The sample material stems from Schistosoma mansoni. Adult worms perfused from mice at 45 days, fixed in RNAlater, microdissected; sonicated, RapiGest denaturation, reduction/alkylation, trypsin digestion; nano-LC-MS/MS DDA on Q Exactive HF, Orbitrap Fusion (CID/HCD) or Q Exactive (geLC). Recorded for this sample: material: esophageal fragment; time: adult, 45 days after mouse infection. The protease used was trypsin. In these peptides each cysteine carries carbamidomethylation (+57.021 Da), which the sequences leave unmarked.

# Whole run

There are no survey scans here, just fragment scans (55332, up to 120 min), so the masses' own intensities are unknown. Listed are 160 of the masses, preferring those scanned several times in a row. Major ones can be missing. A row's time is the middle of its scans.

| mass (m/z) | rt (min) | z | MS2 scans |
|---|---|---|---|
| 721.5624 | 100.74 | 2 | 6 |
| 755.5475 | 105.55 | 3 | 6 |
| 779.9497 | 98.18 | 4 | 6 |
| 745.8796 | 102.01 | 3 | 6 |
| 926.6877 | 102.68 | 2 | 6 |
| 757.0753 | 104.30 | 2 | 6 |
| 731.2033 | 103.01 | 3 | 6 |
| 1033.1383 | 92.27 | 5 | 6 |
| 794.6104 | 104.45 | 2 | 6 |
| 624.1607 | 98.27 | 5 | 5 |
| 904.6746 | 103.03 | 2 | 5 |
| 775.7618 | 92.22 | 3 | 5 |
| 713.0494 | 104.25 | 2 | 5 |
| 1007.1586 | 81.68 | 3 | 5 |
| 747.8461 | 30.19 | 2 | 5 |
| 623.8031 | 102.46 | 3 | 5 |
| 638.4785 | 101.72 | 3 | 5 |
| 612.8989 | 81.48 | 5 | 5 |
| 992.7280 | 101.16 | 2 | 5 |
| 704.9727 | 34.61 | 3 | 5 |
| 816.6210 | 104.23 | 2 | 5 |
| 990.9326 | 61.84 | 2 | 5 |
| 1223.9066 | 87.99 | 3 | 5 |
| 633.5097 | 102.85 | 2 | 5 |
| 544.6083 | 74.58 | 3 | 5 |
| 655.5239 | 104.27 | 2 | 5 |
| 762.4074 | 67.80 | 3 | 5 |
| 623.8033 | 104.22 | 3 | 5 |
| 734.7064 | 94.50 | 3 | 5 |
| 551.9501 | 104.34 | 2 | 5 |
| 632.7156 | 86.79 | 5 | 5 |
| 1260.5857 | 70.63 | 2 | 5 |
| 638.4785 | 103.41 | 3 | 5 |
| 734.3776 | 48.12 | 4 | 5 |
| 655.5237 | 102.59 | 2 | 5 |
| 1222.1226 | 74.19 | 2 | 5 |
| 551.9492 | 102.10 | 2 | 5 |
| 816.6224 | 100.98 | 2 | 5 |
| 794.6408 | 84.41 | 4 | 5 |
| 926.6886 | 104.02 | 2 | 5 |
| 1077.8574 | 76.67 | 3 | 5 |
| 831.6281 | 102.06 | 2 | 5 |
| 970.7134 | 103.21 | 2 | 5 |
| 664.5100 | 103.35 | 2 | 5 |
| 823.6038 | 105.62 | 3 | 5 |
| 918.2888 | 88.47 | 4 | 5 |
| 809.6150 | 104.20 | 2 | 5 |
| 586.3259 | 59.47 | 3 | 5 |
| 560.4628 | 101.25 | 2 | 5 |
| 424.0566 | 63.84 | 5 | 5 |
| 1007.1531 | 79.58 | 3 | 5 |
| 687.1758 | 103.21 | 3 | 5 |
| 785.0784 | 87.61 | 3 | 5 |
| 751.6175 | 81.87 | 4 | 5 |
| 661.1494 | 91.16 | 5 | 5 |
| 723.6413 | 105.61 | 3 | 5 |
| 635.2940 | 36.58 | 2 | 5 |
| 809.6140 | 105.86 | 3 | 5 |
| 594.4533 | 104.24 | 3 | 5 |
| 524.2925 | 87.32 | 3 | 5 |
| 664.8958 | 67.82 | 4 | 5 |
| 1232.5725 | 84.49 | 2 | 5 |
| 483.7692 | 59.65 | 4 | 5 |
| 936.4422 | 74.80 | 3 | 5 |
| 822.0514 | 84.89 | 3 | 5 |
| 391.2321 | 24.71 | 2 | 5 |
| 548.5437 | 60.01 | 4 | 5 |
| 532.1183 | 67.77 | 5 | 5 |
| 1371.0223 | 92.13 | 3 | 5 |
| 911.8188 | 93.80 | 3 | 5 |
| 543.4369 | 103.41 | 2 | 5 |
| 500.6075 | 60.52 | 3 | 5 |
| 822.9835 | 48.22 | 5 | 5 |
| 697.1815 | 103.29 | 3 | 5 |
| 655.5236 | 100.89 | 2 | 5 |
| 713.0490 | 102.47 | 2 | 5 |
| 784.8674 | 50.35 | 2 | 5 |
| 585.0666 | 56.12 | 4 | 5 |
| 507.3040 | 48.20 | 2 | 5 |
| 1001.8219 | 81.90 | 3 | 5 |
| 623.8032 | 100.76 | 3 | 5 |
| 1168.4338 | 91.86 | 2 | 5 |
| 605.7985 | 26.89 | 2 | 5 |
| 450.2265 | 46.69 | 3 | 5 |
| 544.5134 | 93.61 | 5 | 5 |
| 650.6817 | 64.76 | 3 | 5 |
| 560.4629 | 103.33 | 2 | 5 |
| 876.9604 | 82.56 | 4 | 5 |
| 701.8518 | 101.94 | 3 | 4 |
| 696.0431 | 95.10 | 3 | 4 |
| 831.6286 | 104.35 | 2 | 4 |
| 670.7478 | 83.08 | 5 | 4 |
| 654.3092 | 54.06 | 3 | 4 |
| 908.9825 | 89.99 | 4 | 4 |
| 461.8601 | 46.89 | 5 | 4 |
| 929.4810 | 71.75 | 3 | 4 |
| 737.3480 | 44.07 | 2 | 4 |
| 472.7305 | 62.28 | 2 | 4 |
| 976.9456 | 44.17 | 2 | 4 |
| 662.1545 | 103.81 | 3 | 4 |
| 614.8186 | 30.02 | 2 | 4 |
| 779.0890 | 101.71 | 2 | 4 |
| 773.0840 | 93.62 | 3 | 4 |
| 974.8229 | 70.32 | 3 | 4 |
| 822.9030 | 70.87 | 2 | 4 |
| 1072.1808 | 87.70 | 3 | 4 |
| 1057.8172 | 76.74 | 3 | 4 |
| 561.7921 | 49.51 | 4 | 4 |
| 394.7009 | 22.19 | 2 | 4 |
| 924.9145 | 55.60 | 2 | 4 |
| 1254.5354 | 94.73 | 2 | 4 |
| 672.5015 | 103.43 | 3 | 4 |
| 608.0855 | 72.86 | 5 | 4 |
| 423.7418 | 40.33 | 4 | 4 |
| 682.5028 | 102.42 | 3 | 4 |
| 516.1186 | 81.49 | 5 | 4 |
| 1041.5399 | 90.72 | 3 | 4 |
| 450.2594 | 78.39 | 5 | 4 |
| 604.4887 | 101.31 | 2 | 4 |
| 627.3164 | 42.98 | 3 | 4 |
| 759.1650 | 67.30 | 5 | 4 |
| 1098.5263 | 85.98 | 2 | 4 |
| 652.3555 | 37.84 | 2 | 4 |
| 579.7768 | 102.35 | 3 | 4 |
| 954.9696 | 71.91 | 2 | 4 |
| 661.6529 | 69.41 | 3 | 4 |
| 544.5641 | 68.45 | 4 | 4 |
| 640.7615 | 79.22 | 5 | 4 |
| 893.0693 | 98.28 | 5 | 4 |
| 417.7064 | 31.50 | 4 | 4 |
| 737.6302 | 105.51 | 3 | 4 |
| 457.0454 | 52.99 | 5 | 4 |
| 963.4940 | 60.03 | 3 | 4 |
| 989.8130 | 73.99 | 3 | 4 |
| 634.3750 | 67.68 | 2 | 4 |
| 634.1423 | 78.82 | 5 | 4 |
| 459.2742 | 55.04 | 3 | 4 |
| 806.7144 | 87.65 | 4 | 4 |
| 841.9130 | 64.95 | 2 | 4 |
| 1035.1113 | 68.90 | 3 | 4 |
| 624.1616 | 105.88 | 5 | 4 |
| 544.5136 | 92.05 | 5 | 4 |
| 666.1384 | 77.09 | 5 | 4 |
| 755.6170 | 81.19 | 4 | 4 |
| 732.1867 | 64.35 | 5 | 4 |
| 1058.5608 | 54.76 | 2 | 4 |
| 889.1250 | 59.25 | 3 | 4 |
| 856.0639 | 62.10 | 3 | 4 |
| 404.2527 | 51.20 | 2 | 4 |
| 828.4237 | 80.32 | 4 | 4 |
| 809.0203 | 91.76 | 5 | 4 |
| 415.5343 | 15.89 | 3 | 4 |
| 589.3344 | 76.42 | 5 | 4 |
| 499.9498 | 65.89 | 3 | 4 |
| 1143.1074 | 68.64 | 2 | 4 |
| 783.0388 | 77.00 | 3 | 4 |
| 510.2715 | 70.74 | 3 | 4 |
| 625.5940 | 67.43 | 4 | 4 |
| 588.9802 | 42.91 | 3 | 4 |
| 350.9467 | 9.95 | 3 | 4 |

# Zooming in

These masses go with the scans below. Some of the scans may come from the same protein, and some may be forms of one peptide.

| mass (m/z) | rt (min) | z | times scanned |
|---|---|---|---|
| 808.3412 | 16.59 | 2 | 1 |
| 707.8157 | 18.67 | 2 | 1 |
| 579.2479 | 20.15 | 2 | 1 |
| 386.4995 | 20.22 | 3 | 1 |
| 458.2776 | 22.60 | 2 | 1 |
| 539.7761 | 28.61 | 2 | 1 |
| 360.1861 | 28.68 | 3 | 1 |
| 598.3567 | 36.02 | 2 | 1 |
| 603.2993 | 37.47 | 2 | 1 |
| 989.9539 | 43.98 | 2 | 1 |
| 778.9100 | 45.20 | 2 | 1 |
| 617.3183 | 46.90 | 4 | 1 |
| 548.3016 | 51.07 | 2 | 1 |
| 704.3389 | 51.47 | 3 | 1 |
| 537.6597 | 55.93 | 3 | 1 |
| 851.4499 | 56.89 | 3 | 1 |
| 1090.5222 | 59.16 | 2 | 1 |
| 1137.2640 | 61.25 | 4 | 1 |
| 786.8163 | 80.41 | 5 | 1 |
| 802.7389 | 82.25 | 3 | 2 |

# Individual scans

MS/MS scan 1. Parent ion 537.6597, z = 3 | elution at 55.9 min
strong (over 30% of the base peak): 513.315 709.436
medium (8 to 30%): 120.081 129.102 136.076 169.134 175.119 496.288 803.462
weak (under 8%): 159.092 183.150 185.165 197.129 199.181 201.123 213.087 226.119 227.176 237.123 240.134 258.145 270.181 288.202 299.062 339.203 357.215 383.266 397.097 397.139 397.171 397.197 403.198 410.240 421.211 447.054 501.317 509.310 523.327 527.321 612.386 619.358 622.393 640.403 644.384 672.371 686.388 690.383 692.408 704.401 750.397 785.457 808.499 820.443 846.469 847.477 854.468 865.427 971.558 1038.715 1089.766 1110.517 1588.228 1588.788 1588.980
Fragment annotation:
y(1) +R	175.119
y(2) +L	288.202
y(4) +PQ	513.315
y(5) +V	612.386
y(6) +P	709.436
y(7) +V	808.499
y(8) +Y	971.558
b(2) +EK	258.145
b(5) +AVV	527.321
b(6) +I	640.403
b(7) +Y	803.462
y(4)-NH3	496.288
y(6)-NH3	692.408
b(2)-H2O	240.134
b(4)-H2O	410.240
b(5)-H2O	509.310
b(6)-H2O	622.393
b(7)-H2O	785.457
internal-VP-CO	169.134
internal-VP	197.129
internal-PQ	226.119
internal-AVV	270.181
internal-PQL	339.203
internal-AVVI	383.266
Imm-Y	136.076
Likeliest peptide: EKAVVIYVPVPQLR [90%]; or EKVAVIYVPVPQLR [10%]

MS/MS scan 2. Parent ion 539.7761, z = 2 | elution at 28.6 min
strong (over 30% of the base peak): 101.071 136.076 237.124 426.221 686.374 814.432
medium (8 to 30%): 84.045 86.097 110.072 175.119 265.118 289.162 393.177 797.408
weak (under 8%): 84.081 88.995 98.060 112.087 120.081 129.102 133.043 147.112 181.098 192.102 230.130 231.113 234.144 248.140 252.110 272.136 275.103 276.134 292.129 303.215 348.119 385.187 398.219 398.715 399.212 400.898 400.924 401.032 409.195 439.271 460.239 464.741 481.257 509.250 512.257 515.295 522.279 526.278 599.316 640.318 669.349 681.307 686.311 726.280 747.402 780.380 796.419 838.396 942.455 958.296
Fragment annotation:
y(1) +R	175.119
y(2) +N	289.162
y(3) +H	426.221
y(5) +FI	686.374
y(6) +Q	814.432
b(2) +TY	265.118
b(3) +Q	393.177
y(2)-NH3	272.136
y(3)-NH3	409.195
y(4)-NH3	522.279
y(5)-NH3	669.349
y(6)-NH3	797.408
a(2)	237.124
internal-QF-CO	248.140
internal-HN	252.110
internal-QF	276.134
internal-YQ	292.129
internal-FIH	398.219
internal-QFIH	526.278
Imm-Q-NH3	84.045
Imm-L/I	86.097
Imm-Q	101.071
Imm-H	110.072
Imm-R-NH3	112.087
Imm-F	120.081
Imm-Y	136.076
Likeliest peptide: TYQFIHNR [99%]

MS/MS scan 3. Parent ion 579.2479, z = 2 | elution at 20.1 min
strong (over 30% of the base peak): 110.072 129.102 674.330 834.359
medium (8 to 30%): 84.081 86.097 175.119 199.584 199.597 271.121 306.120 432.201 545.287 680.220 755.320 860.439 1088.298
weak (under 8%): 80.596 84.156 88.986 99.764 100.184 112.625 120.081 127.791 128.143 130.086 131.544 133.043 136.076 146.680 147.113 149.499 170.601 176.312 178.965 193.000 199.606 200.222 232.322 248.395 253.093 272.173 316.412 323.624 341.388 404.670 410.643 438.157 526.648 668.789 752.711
Fragment annotation:
y(1) +R	175.119
y(2) +P	272.173
y(3) +C	432.201
y(4) +L	545.287
y(5) +E	674.330
y(6) +C	834.359
b(3)-H2O	306.120
internal-DH	253.093
Imm-L/I	86.097
Imm-H	110.072
Imm-C(cam)	133.043
Likeliest peptide: ADHCELCPR [99%]

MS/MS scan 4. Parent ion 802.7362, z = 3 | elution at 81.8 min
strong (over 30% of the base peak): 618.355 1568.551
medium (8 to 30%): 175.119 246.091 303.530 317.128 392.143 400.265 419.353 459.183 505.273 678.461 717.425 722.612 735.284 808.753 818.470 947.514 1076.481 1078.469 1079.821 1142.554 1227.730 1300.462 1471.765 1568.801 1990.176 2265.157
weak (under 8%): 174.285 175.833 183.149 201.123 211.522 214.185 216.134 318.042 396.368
Fragment annotation:
y(1) +R	175.119
y(4) +TQT	505.273
y(5) +L	618.355
y(6) +V	717.425
y(7) +T	818.470
y(8) +E	947.514
b(2) +NM	246.091
b(3) +A	317.128
Likeliest peptide: NMAIEVM(ox)GQIQDLETVLTQTR [90%]

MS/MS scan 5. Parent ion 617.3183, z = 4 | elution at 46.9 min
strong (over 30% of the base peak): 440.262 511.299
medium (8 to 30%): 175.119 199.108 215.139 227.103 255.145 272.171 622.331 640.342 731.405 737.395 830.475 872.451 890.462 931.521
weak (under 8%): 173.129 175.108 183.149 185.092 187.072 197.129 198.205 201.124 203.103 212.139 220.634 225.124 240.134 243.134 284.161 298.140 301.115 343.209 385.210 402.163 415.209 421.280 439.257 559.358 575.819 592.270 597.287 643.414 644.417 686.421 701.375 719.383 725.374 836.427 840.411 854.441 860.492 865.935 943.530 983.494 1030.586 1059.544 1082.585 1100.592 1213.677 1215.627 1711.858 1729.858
Fragment annotation:
y(1) +R	175.119
y(2) +P	272.171
y(3) +A	343.209
y(4) +P	440.262
y(4)^2	220.634
y(5) +A	511.299
y(6) +E	640.342
y(7) +P	737.395
b(2) +EI	243.134
b(7)	890.462
b(9) +PI	1100.592
b(10) +L	1213.677
b(15)	1729.858
y(2)-NH3	255.145
y(6)-H2O	622.331
y(7)-H2O	719.383
b(2)-H2O	225.124
b(5)-H2O	597.287
b(7)-H2O	872.451
b(9)-H2O	1082.585
b(15)-H2O	1711.858
a(2)	215.139
internal-GE	187.072
internal-PE-CO	199.108
internal-PE	227.103
internal-APA	240.134
internal-PEA	298.140
internal-GEN	301.115
internal-TGEN	402.163
internal-PILD	439.257
Likeliest peptide: EIEKDKFPILDTGENPEAPAPR [99%]

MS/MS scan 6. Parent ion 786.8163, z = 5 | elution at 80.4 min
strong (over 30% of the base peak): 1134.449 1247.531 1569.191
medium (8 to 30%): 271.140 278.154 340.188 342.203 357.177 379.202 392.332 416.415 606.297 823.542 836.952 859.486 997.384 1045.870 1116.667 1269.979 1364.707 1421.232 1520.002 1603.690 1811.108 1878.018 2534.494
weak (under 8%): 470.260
Fragment annotation:
y(2) +MK	278.154
y(3) +T	379.202
y(8)	997.384
y(9) +H	1134.449
y(10) +I	1247.531
y(13) +DLQ	1603.690
b(7)	823.542
b(15)^2	859.486
internal-AQA	271.140
internal-PLE	340.188
internal-IID	342.203
internal-DLQ	357.177
internal-IDLQ	470.260
Likeliest peptide: IIKPDKKPVTPLEEEIAQAIIDLQIHDDWSDTMK [60%]

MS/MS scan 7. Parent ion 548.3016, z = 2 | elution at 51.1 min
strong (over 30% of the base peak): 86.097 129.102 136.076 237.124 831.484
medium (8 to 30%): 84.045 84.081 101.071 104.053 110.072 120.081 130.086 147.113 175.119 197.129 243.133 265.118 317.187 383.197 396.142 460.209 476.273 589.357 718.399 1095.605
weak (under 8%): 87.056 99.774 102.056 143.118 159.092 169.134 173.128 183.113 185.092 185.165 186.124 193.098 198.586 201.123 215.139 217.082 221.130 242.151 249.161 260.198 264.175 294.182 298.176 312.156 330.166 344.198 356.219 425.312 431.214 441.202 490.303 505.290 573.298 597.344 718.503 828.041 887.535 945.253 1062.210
Fragment annotation:
y(1) +K	147.113
y(2) +L	260.198
y(4) +SE	476.273
y(5) +L	589.357
y(6) +E	718.399
y(7) +L	831.484
b(2) +TY	265.118
y(1)-H2O	129.102
y(1)-NH3	130.086
a(2)	237.124
internal-LS-CO	173.128
internal-LS-H2O	183.113
internal-LS	201.123
internal-LE-CO	215.139
internal-SE	217.082
internal-LE	243.133
internal-ELS-H2O	312.156
internal-ELS	330.166
internal-LEL	356.219
Imm-E-H2O	84.045
Imm-K-NH3	84.081
Imm-L/I	86.097
Imm-E	102.056
Imm-Y	136.076
Likeliest peptide: TYLELSELK [99%]

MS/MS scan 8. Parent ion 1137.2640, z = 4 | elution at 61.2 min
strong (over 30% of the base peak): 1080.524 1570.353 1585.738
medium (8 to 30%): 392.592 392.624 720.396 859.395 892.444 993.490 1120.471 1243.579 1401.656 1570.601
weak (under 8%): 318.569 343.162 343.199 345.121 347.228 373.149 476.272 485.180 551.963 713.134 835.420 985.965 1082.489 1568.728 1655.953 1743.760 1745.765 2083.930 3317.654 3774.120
Fragment annotation:
y(3) +VTK	347.228
y(4) +E	476.272
y(6) +ML	720.396
y(7) +D	835.420
y(8) +G	892.444
y(9) +T	993.490
y(10) +S	1080.524
y(11) +Y	1243.579
y(13) +GT	1401.656
y(15) +PS	1585.738
y(16) +C	1745.765
b(3) +KVD	343.199
b(7)	859.395
b(9) +TC	1120.471
y(15)-NH3	1568.728
internal-PSGT	343.162
internal-CPS	345.121
Likeliest peptide: KVDNCEITCPSGMHLNLLSENCEVCPSGTYSTGDMLEVTK [90%]

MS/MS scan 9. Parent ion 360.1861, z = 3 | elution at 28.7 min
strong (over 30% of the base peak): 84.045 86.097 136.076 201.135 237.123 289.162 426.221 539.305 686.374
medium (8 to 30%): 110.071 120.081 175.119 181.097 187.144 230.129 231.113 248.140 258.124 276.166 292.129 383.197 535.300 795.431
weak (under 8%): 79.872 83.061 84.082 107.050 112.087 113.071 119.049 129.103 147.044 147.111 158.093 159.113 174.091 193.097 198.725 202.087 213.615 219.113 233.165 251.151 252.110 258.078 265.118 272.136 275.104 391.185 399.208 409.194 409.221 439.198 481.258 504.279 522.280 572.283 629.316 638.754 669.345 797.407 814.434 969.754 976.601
Same neutral mass as scan 2, at another charge and at about the same time. Recurring here: that scan's b(2), y(1), y(2), y(3), y(5) and y(6).
Fragment annotation:
y(1) +R	175.119
y(2) +N	289.162
y(3) +H	426.221
y(3)^2	213.615
y(4) +I	539.305
y(5) +F	686.374
y(6) +Q	814.434
b(2) +TY	265.118
y(1)-NH3	158.093
y(2)-NH3	272.136
y(3)-NH3	409.194
y(4)-NH3	522.280
y(5)-NH3	669.345
y(6)-NH3	797.407
y(6)-NH3^2	399.208
a(2)	237.123
internal-IH	251.151
internal-HN	252.110
internal-YQ	292.129
internal-YQF	439.198
Imm-Q-NH3	84.045
Imm-L/I	86.097
Imm-H	110.071
Imm-R-NH3	112.087
Imm-F	120.081
Imm-Y	136.076
Likeliest peptide: TYQFIHNR [99%]

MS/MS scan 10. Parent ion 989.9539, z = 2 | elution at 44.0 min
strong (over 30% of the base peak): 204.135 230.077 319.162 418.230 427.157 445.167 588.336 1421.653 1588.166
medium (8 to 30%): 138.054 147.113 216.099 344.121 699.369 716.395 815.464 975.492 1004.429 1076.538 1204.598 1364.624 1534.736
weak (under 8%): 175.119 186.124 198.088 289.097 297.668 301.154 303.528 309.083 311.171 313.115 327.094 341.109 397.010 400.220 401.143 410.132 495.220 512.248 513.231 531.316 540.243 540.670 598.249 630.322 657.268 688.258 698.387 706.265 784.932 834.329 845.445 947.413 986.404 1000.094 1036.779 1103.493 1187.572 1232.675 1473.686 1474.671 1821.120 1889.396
Fragment annotation:
y(1) +K	147.113
y(2) +G	204.135
y(3) +D	319.162
y(4) +V	418.230
y(5) +I	531.316
y(6) +G	588.336
y(7) +Q	716.395
y(8) +V	815.464
y(9) +C	975.492
y(10) +T	1076.538
y(11) +Q	1204.598
y(12) +C	1364.624
y(13) +G	1421.653
y(14) +I	1534.736
b(2) +ND	230.077
b(3) +N	344.121
b(4) +T	445.167
y(2)-H2O	186.124
y(3)-H2O	301.154
y(4)-H2O	400.220
y(7)-H2O	698.387
y(7)-NH3	699.369
y(11)-NH3	1187.572
b(3)-NH3	327.094
b(4)-H2O	427.157
b(5)-H2O	540.243
b(6)-NH3	598.249
b(9)-H2O	986.404
internal-NT-H2O	198.088
internal-NT	216.099
internal-CQ	289.097
Likeliest peptide: NDNTIGCQTCVQGIVDGK [99%]

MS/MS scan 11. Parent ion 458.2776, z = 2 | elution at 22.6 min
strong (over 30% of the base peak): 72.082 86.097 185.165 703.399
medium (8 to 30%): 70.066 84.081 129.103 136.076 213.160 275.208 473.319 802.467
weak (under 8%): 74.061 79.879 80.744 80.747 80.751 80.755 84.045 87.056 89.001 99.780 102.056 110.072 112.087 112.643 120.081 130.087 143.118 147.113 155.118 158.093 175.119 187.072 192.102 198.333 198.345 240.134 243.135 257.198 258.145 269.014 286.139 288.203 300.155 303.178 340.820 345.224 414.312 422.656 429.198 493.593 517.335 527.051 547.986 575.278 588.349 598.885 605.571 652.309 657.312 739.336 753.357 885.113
Fragment annotation:
y(1) +K	147.113
y(2) +K	275.208
y(4) +LE	517.335
y(6) +GE	703.399
y(7) +V	802.467
b(2) +LV	213.160
y(1)-H2O	129.103
y(1)-NH3	130.087
y(2)-H2O	257.198
a(2)	185.165
internal-GE	187.072
internal-EK-H2O	240.134
internal-EL	243.135
internal-EK	258.145
internal-VGE	286.139
internal-GEL	300.155
internal-GELE	429.198
Imm-V	72.082
Imm-E-H2O	84.045
Imm-K-NH3	84.081
Imm-L/I	86.097
Imm-E	102.056
Likeliest peptide: LVGELEKK [65%]

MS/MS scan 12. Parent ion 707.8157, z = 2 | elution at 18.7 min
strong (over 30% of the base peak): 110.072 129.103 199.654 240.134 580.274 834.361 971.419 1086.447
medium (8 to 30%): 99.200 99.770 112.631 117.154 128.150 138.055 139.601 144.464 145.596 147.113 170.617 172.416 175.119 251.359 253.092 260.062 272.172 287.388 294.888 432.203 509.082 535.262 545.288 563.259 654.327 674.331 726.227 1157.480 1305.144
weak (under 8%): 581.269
Against scan 3, this peptide measures about 257.14 Da heavier. Recurring here: scan 3's y(1), y(2), y(3), y(4), y(5) and y(6).
Fragment annotation:
y(1) +R	175.119
y(2) +P	272.172
y(3) +C	432.203
y(4) +L	545.288
y(5) +E	674.331
y(6) +C	834.361
y(7) +H	971.419
y(8) +D	1086.447
y(9) +A	1157.480
b(5)	581.269
b(2)-H2O	240.134
b(5)-H2O	563.259
internal-DH	253.092
Imm-H	110.072
Likeliest peptide: EKADHCELCPR [99%]

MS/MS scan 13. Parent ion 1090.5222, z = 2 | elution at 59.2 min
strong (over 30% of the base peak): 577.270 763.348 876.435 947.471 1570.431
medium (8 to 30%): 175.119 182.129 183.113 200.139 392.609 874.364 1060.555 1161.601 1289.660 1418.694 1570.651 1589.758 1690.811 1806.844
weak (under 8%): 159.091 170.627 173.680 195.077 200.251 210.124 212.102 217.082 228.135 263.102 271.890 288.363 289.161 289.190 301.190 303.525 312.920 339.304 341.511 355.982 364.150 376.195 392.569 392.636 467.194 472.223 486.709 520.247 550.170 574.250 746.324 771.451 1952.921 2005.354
Fragment annotation:
y(1) +R	175.119
y(2) +N	289.161
y(3) +S	376.195
y(5) +GS	520.247
y(6) +G	577.270
y(7) +W	763.348
y(8) +I	876.435
y(9) +A	947.471
y(10) +I	1060.555
y(11) +T	1161.601
y(12) +Q	1289.660
y(13) +E	1418.694
y(15) +GN	1589.758
y(16) +T	1690.811
y(18) +FD	1952.921
b(2) +QV	228.135
y(7)-NH3	746.324
b(2)-H2O	210.124
b(4)-H2O	472.223
b(5)-NH3	574.250
b(8)-NH3	874.364
a(2)	200.139
internal-DT	217.082
internal-FD	263.102
internal-FDT	364.150
Imm-W	159.091
Likeliest peptide: QVFDTGNEQTIAIWGGSSNR [99%]

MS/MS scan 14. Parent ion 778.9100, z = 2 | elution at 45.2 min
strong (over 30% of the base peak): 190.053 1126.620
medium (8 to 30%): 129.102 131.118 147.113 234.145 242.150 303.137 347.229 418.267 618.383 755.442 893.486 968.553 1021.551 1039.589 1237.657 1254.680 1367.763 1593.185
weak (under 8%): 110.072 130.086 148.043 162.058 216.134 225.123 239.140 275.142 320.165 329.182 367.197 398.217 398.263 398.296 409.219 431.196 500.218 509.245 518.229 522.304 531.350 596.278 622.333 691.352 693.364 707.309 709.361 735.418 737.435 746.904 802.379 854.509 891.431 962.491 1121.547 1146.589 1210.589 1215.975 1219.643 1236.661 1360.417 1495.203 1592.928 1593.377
Fragment annotation:
y(1) +K	147.113
y(2) +S	234.145
y(3) +L	347.229
y(4) +A	418.267
y(5) +L	531.350
y(6) +S	618.383
y(7) +H	755.442
y(8) +V	854.509
y(9) +N	968.553
y(10) +A	1039.589
y(11) +S	1126.620
y(12) +Q	1254.680
y(13) +L	1367.763
b(1) +(ac)-M(ox)	190.053
b(2) +L	303.137
b(3) +Q	431.196
b(4) +S	518.229
b(7) +ANV	802.379
b(11)	1210.589
y(1)-H2O	129.102
y(1)-NH3	130.086
y(2)-H2O	216.134
y(7)-H2O	737.435
y(12)-H2O	1236.661
y(12)-NH3	1237.657
b(2)-CH4SO	239.140
b(3)-CH4SO	367.197
b(4)-H2O	500.218
b(10)-H2O	1121.547
b(11)-CH4SO	1146.589
a(1)	162.058
a(2)	275.142
internal-LQ	242.150
internal-LQS	329.182
internal-HSLA	409.219
Imm-H	110.072
Likeliest peptide: (ac)-M(ox)LQSANVHSLALSK [99%]

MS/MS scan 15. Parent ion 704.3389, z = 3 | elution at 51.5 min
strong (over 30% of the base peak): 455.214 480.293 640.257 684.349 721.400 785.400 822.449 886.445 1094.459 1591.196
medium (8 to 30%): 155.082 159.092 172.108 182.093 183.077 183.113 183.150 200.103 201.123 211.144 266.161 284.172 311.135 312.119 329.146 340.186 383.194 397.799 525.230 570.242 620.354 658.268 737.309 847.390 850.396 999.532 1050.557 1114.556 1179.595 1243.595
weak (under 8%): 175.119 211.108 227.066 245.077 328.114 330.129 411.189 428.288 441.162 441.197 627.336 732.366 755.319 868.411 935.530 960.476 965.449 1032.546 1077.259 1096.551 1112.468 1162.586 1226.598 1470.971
Fragment annotation:
y(2) +HK	284.172
y(4) +PV	480.293
y(6) +GM(ox)	684.349
y(7) +T	785.400
y(8) +T	886.445
y(9) +L	999.532
y(10) +D	1114.556
y(11) +E	1243.595
b(2) +QA	200.103
b(3) +E	329.146
b(6) +VDD	658.268
b(7) +P	755.319
b(8) +L	868.411
b(10) +ED	1112.468
y(2)-H2O	266.161
y(6)-CH4SO	620.354
y(7)-CH4SO	721.400
y(8)-CH4SO	822.449
y(9)-CH4SO	935.530
y(10)-CH4SO	1050.557
y(10)-H2O	1096.551
y(11)-CH4SO	1179.595
b(2)-H2O	182.093
b(2)-NH3	183.077
b(3)-H2O	311.135
b(3)-NH3	312.119
b(4)-NH3	411.189
b(5)-H2O	525.230
b(6)-H2O	640.257
b(7)-H2O	737.309
b(8)-H2O	850.396
b(10)-H2O	1094.459
a(2)	172.108
internal-PL-CO	183.150
internal-PL	211.144
internal-ED-H2O	227.066
internal-ED	245.077
internal-DDP	328.114
internal-VDD	330.129
internal-PLE	340.186
internal-DDPL	441.197
internal-DPLE	455.214
Likeliest peptide: QAEVDDPLEDLTTGM(ox)PVHK [99%]

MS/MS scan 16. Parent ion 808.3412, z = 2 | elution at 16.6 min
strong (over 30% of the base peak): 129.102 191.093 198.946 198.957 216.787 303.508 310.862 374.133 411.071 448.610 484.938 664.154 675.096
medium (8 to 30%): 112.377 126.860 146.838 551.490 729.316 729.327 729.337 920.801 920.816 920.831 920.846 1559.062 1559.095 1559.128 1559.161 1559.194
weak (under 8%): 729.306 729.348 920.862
Fragment annotation:
y(6)	729.327
Likeliest peptide: LNHDEYDHTDNSR [60%]

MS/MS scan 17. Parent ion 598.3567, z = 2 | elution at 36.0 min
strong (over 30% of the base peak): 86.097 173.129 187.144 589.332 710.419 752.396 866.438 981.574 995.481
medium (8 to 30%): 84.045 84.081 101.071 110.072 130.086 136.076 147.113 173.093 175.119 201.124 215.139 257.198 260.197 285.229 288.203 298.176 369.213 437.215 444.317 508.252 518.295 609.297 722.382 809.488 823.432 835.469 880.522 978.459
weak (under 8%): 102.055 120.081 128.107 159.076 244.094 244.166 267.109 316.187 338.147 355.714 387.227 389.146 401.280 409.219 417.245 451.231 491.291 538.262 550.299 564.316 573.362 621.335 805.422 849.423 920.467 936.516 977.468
Fragment annotation:
y(1) +K	147.113
y(2) +L	260.197
y(4) +AI	444.317
y(5) +E	573.362
y(6) +H	710.419
y(6)^2	355.714
y(7) +V	809.488
y(8) +A	880.522
y(9) +T	981.574
y(9)^2	491.291
b(2) +TL	215.139
b(3) +T	316.187
b(4) +A	387.227
b(7) +VHE	752.396
b(8) +A	823.432
b(9) +I	936.516
y(1)-NH3	130.086
b(3)-H2O	298.176
b(4)-H2O	369.213
b(8)-H2O	805.422
a(2)	187.144
internal-TA	173.093
internal-HE	267.109
internal-HEA	338.147
internal-TAVH	409.219
internal-AVHE	437.215
internal-HEAI	451.231
Imm-E-H2O	84.045
Imm-K-NH3	84.081
Imm-L/I	86.097
Imm-E	102.055
Imm-H	110.072
Likeliest peptide: TLTAVHEAILK [99%]
Another precursor seems to contribute: TVENYATEIR/2 at m/z 598.30, with y(1) 175.119, b(2) 201.124, y(2) 288.203, y(3) 417.245, y(4) 518.295, y(5) 589.332, y(7) 866.438, y(8) 995.481

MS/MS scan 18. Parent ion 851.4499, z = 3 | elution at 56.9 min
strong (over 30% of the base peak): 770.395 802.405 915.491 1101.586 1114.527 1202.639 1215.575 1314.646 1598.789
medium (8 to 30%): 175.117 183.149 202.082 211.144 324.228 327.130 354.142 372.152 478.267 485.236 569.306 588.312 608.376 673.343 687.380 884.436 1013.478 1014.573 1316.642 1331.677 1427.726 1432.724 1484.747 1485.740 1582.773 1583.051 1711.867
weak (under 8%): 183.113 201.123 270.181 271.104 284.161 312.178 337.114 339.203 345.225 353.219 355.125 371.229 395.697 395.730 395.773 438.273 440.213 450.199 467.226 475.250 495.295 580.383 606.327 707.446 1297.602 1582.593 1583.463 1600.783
Fragment annotation:
y(1) +R	175.117
y(2) +H	312.178
y(5) +PTY	673.343
y(6) +P	770.395
y(7) +N	884.436
y(8) +E	1013.478
y(9) +T	1114.527
y(10) +T	1215.575
y(11) +V	1314.646
y(12) +I	1427.726
y(13) +G	1484.747
y(14) +N	1598.789
y(15) +L	1711.867
b(2) +SN	202.082
b(3)-H2O	271.104
b(4)-H2O	372.152
b(5)-H2O	485.236
internal-VT-H2O	183.113
internal-PI-CO	183.149
internal-VT	201.123
internal-PI	211.144
internal-GIV	270.181
internal-PIL	324.228
internal-LQP	339.203
internal-GIVT	371.229
internal-PILN	438.273
internal-PILNG	495.295
internal-PILNGI	608.376
y(13) iso1	1485.740
Likeliest peptide: SNSTLQPILNGIVTTENPPTYHR [90%]

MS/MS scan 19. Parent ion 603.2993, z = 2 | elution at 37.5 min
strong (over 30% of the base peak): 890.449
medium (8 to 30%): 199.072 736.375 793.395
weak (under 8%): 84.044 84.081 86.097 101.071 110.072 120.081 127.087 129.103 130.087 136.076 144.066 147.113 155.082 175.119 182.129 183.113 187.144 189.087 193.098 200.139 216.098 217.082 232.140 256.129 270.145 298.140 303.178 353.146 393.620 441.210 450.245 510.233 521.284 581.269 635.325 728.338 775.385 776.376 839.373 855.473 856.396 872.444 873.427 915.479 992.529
Fragment annotation:
y(1) +R	175.119
y(2) +Q	303.178
y(3) +F	450.245
y(4) +A	521.284
y(5) +N	635.325
y(6) +T	736.375
y(7) +G	793.395
y(8) +P	890.449
b(2) +DT	217.082
y(7)-H2O	775.385
y(7)-NH3	776.376
y(8)-H2O	872.444
y(8)-NH3	873.427
b(2)-H2O	199.072
b(3)-H2O	298.140
a(2)	189.087
internal-PG-CO	127.087
internal-PG	155.082
internal-TN	216.098
internal-PGT	256.129
internal-PGTNA	441.210
Imm-Q-NH3	84.044
Imm-Q	101.071
Imm-F	120.081
Likeliest peptide: DTVPGTNAFQR [99%]

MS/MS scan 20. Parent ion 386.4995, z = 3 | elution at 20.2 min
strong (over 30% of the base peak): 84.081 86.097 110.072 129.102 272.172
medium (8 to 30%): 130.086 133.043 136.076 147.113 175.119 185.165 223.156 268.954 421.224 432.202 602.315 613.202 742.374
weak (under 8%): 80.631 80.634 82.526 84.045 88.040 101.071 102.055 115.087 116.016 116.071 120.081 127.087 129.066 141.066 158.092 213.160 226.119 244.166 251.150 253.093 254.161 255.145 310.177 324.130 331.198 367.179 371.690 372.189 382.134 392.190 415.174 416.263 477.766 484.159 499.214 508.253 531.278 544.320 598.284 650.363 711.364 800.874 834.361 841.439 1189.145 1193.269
Same neutral mass as scan 3, at another charge and at about the same time. Shared peaks include that scan's y(1), y(2), y(3) and y(6).
Fragment annotation:
y(1) +R	175.119
y(2) +P	272.172
y(3) +C	432.202
y(6) +CEL	834.361
b(3) +ADH	324.130
b(4) +C	484.159
b(5) +E	613.202
y(1)-NH3	158.092
y(2)-H2O	254.161
y(2)-NH3	255.145
y(3)-NH3	415.174
Imm-E-H2O	84.045
Imm-L/I	86.097
Imm-D	88.040
Imm-E	102.055
Imm-H	110.072
Imm-C(cam)	133.043
Likeliest peptide: ADHCELCPR [99%]

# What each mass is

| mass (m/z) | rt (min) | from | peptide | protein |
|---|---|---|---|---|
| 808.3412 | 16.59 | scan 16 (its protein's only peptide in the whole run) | LNHDEYDHTDNSR (uncertain) | Ras-associating domain-containing protein (A0A5K4FAD1), if the peptide is right (rests on one peptide) |
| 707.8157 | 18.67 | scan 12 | EKADHCELCPR | MRH domain-containing protein (A0A3Q0KQP6) |
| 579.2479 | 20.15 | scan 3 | ADHCELCPR | MRH domain-containing protein (A0A3Q0KQP6) |
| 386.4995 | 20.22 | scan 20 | ADHCELCPR | MRH domain-containing protein (A0A3Q0KQP6) |
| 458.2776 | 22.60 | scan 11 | LVGELEKK (uncertain) | 40S ribosomal protein S7 (G4VDK2), if the peptide is right |
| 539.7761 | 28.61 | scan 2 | TYQFIHNR | 40S ribosomal protein S7 (G4VDK2) |
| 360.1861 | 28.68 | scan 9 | TYQFIHNR | 40S ribosomal protein S7 (G4VDK2) |
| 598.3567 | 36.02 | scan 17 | TLTAVHEAILK | 40S ribosomal protein S7 (G4VDK2) |
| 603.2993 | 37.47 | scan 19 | DTVPGTNAFQR | V-type proton ATPase subunit a (A0A3Q0KEU1) |
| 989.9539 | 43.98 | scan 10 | NDNTIGCQTCVQGIVDGK | MRH domain-containing protein (A0A3Q0KQP6) |
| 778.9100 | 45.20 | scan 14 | (ac)-M(ox)LQSANVHSLALSK | 40S ribosomal protein S7 (G4VDK2) |
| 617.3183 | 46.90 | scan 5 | EIEKDKFPILDTGENPEAPAPR | V-type proton ATPase subunit a (A0A3Q0KEU1) |
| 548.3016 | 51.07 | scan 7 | TYLELSELK | V-type proton ATPase subunit a (A0A3Q0KEU1) |
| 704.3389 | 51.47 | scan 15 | QAEVDDPLEDLTTGM(ox)PVHK | V-type proton ATPase subunit a (A0A3Q0KEU1) |
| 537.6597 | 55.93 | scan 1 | EKAVVIYVPVPQLR | 40S ribosomal protein S7 (G4VDK2) |
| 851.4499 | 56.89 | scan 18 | SNSTLQPILNGIVTTENPPTYHR | V-type proton ATPase subunit a (A0A3Q0KEU1) |
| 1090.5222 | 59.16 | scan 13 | QVFDTGNEQTIAIWGGSSNR | MRH domain-containing protein (A0A3Q0KQP6) |
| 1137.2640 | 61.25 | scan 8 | KVDNCEITCPSGMHLNLLSENCEVCPSGTYSTGDMLEVTK | MRH domain-containing protein (A0A3Q0KQP6) |
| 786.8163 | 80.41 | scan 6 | IIKPDKKPVTPLEEEIAQAIIDLQIHDDWSDTMK (uncertain) | 40S ribosomal protein S7 (G4VDK2), if the peptide is right |
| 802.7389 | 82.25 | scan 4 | NMAIEVM(ox)GQIQDLETVLTQTR | V-type proton ATPase subunit a (A0A3Q0KEU1) |

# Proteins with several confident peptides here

- Scans 1, 2, 9, 14 and 17: 4 peptides of 40S ribosomal protein S7 (G4VDK2). These scans cover residues 1-14, 63-84 and 127-137 of its 200 residues. Scans 6 and 11 may belong here too.
- Scans 3, 8, 10, 12, 13 and 20: 5 peptides of MRH domain-containing protein (A0A3Q0KQP6). These scans cover residues 60-99, 261-271, 495-514 and 558-575 of its 1041 residues.
- Scans 4, 5, 7, 15, 18 and 19: 6 peptides of V-type proton ATPase subunit a (A0A3Q0KEU1). These scans cover residues 39-49, 71-92, 121-129, 228-246, 285-305 and 373-395 of its 890 residues.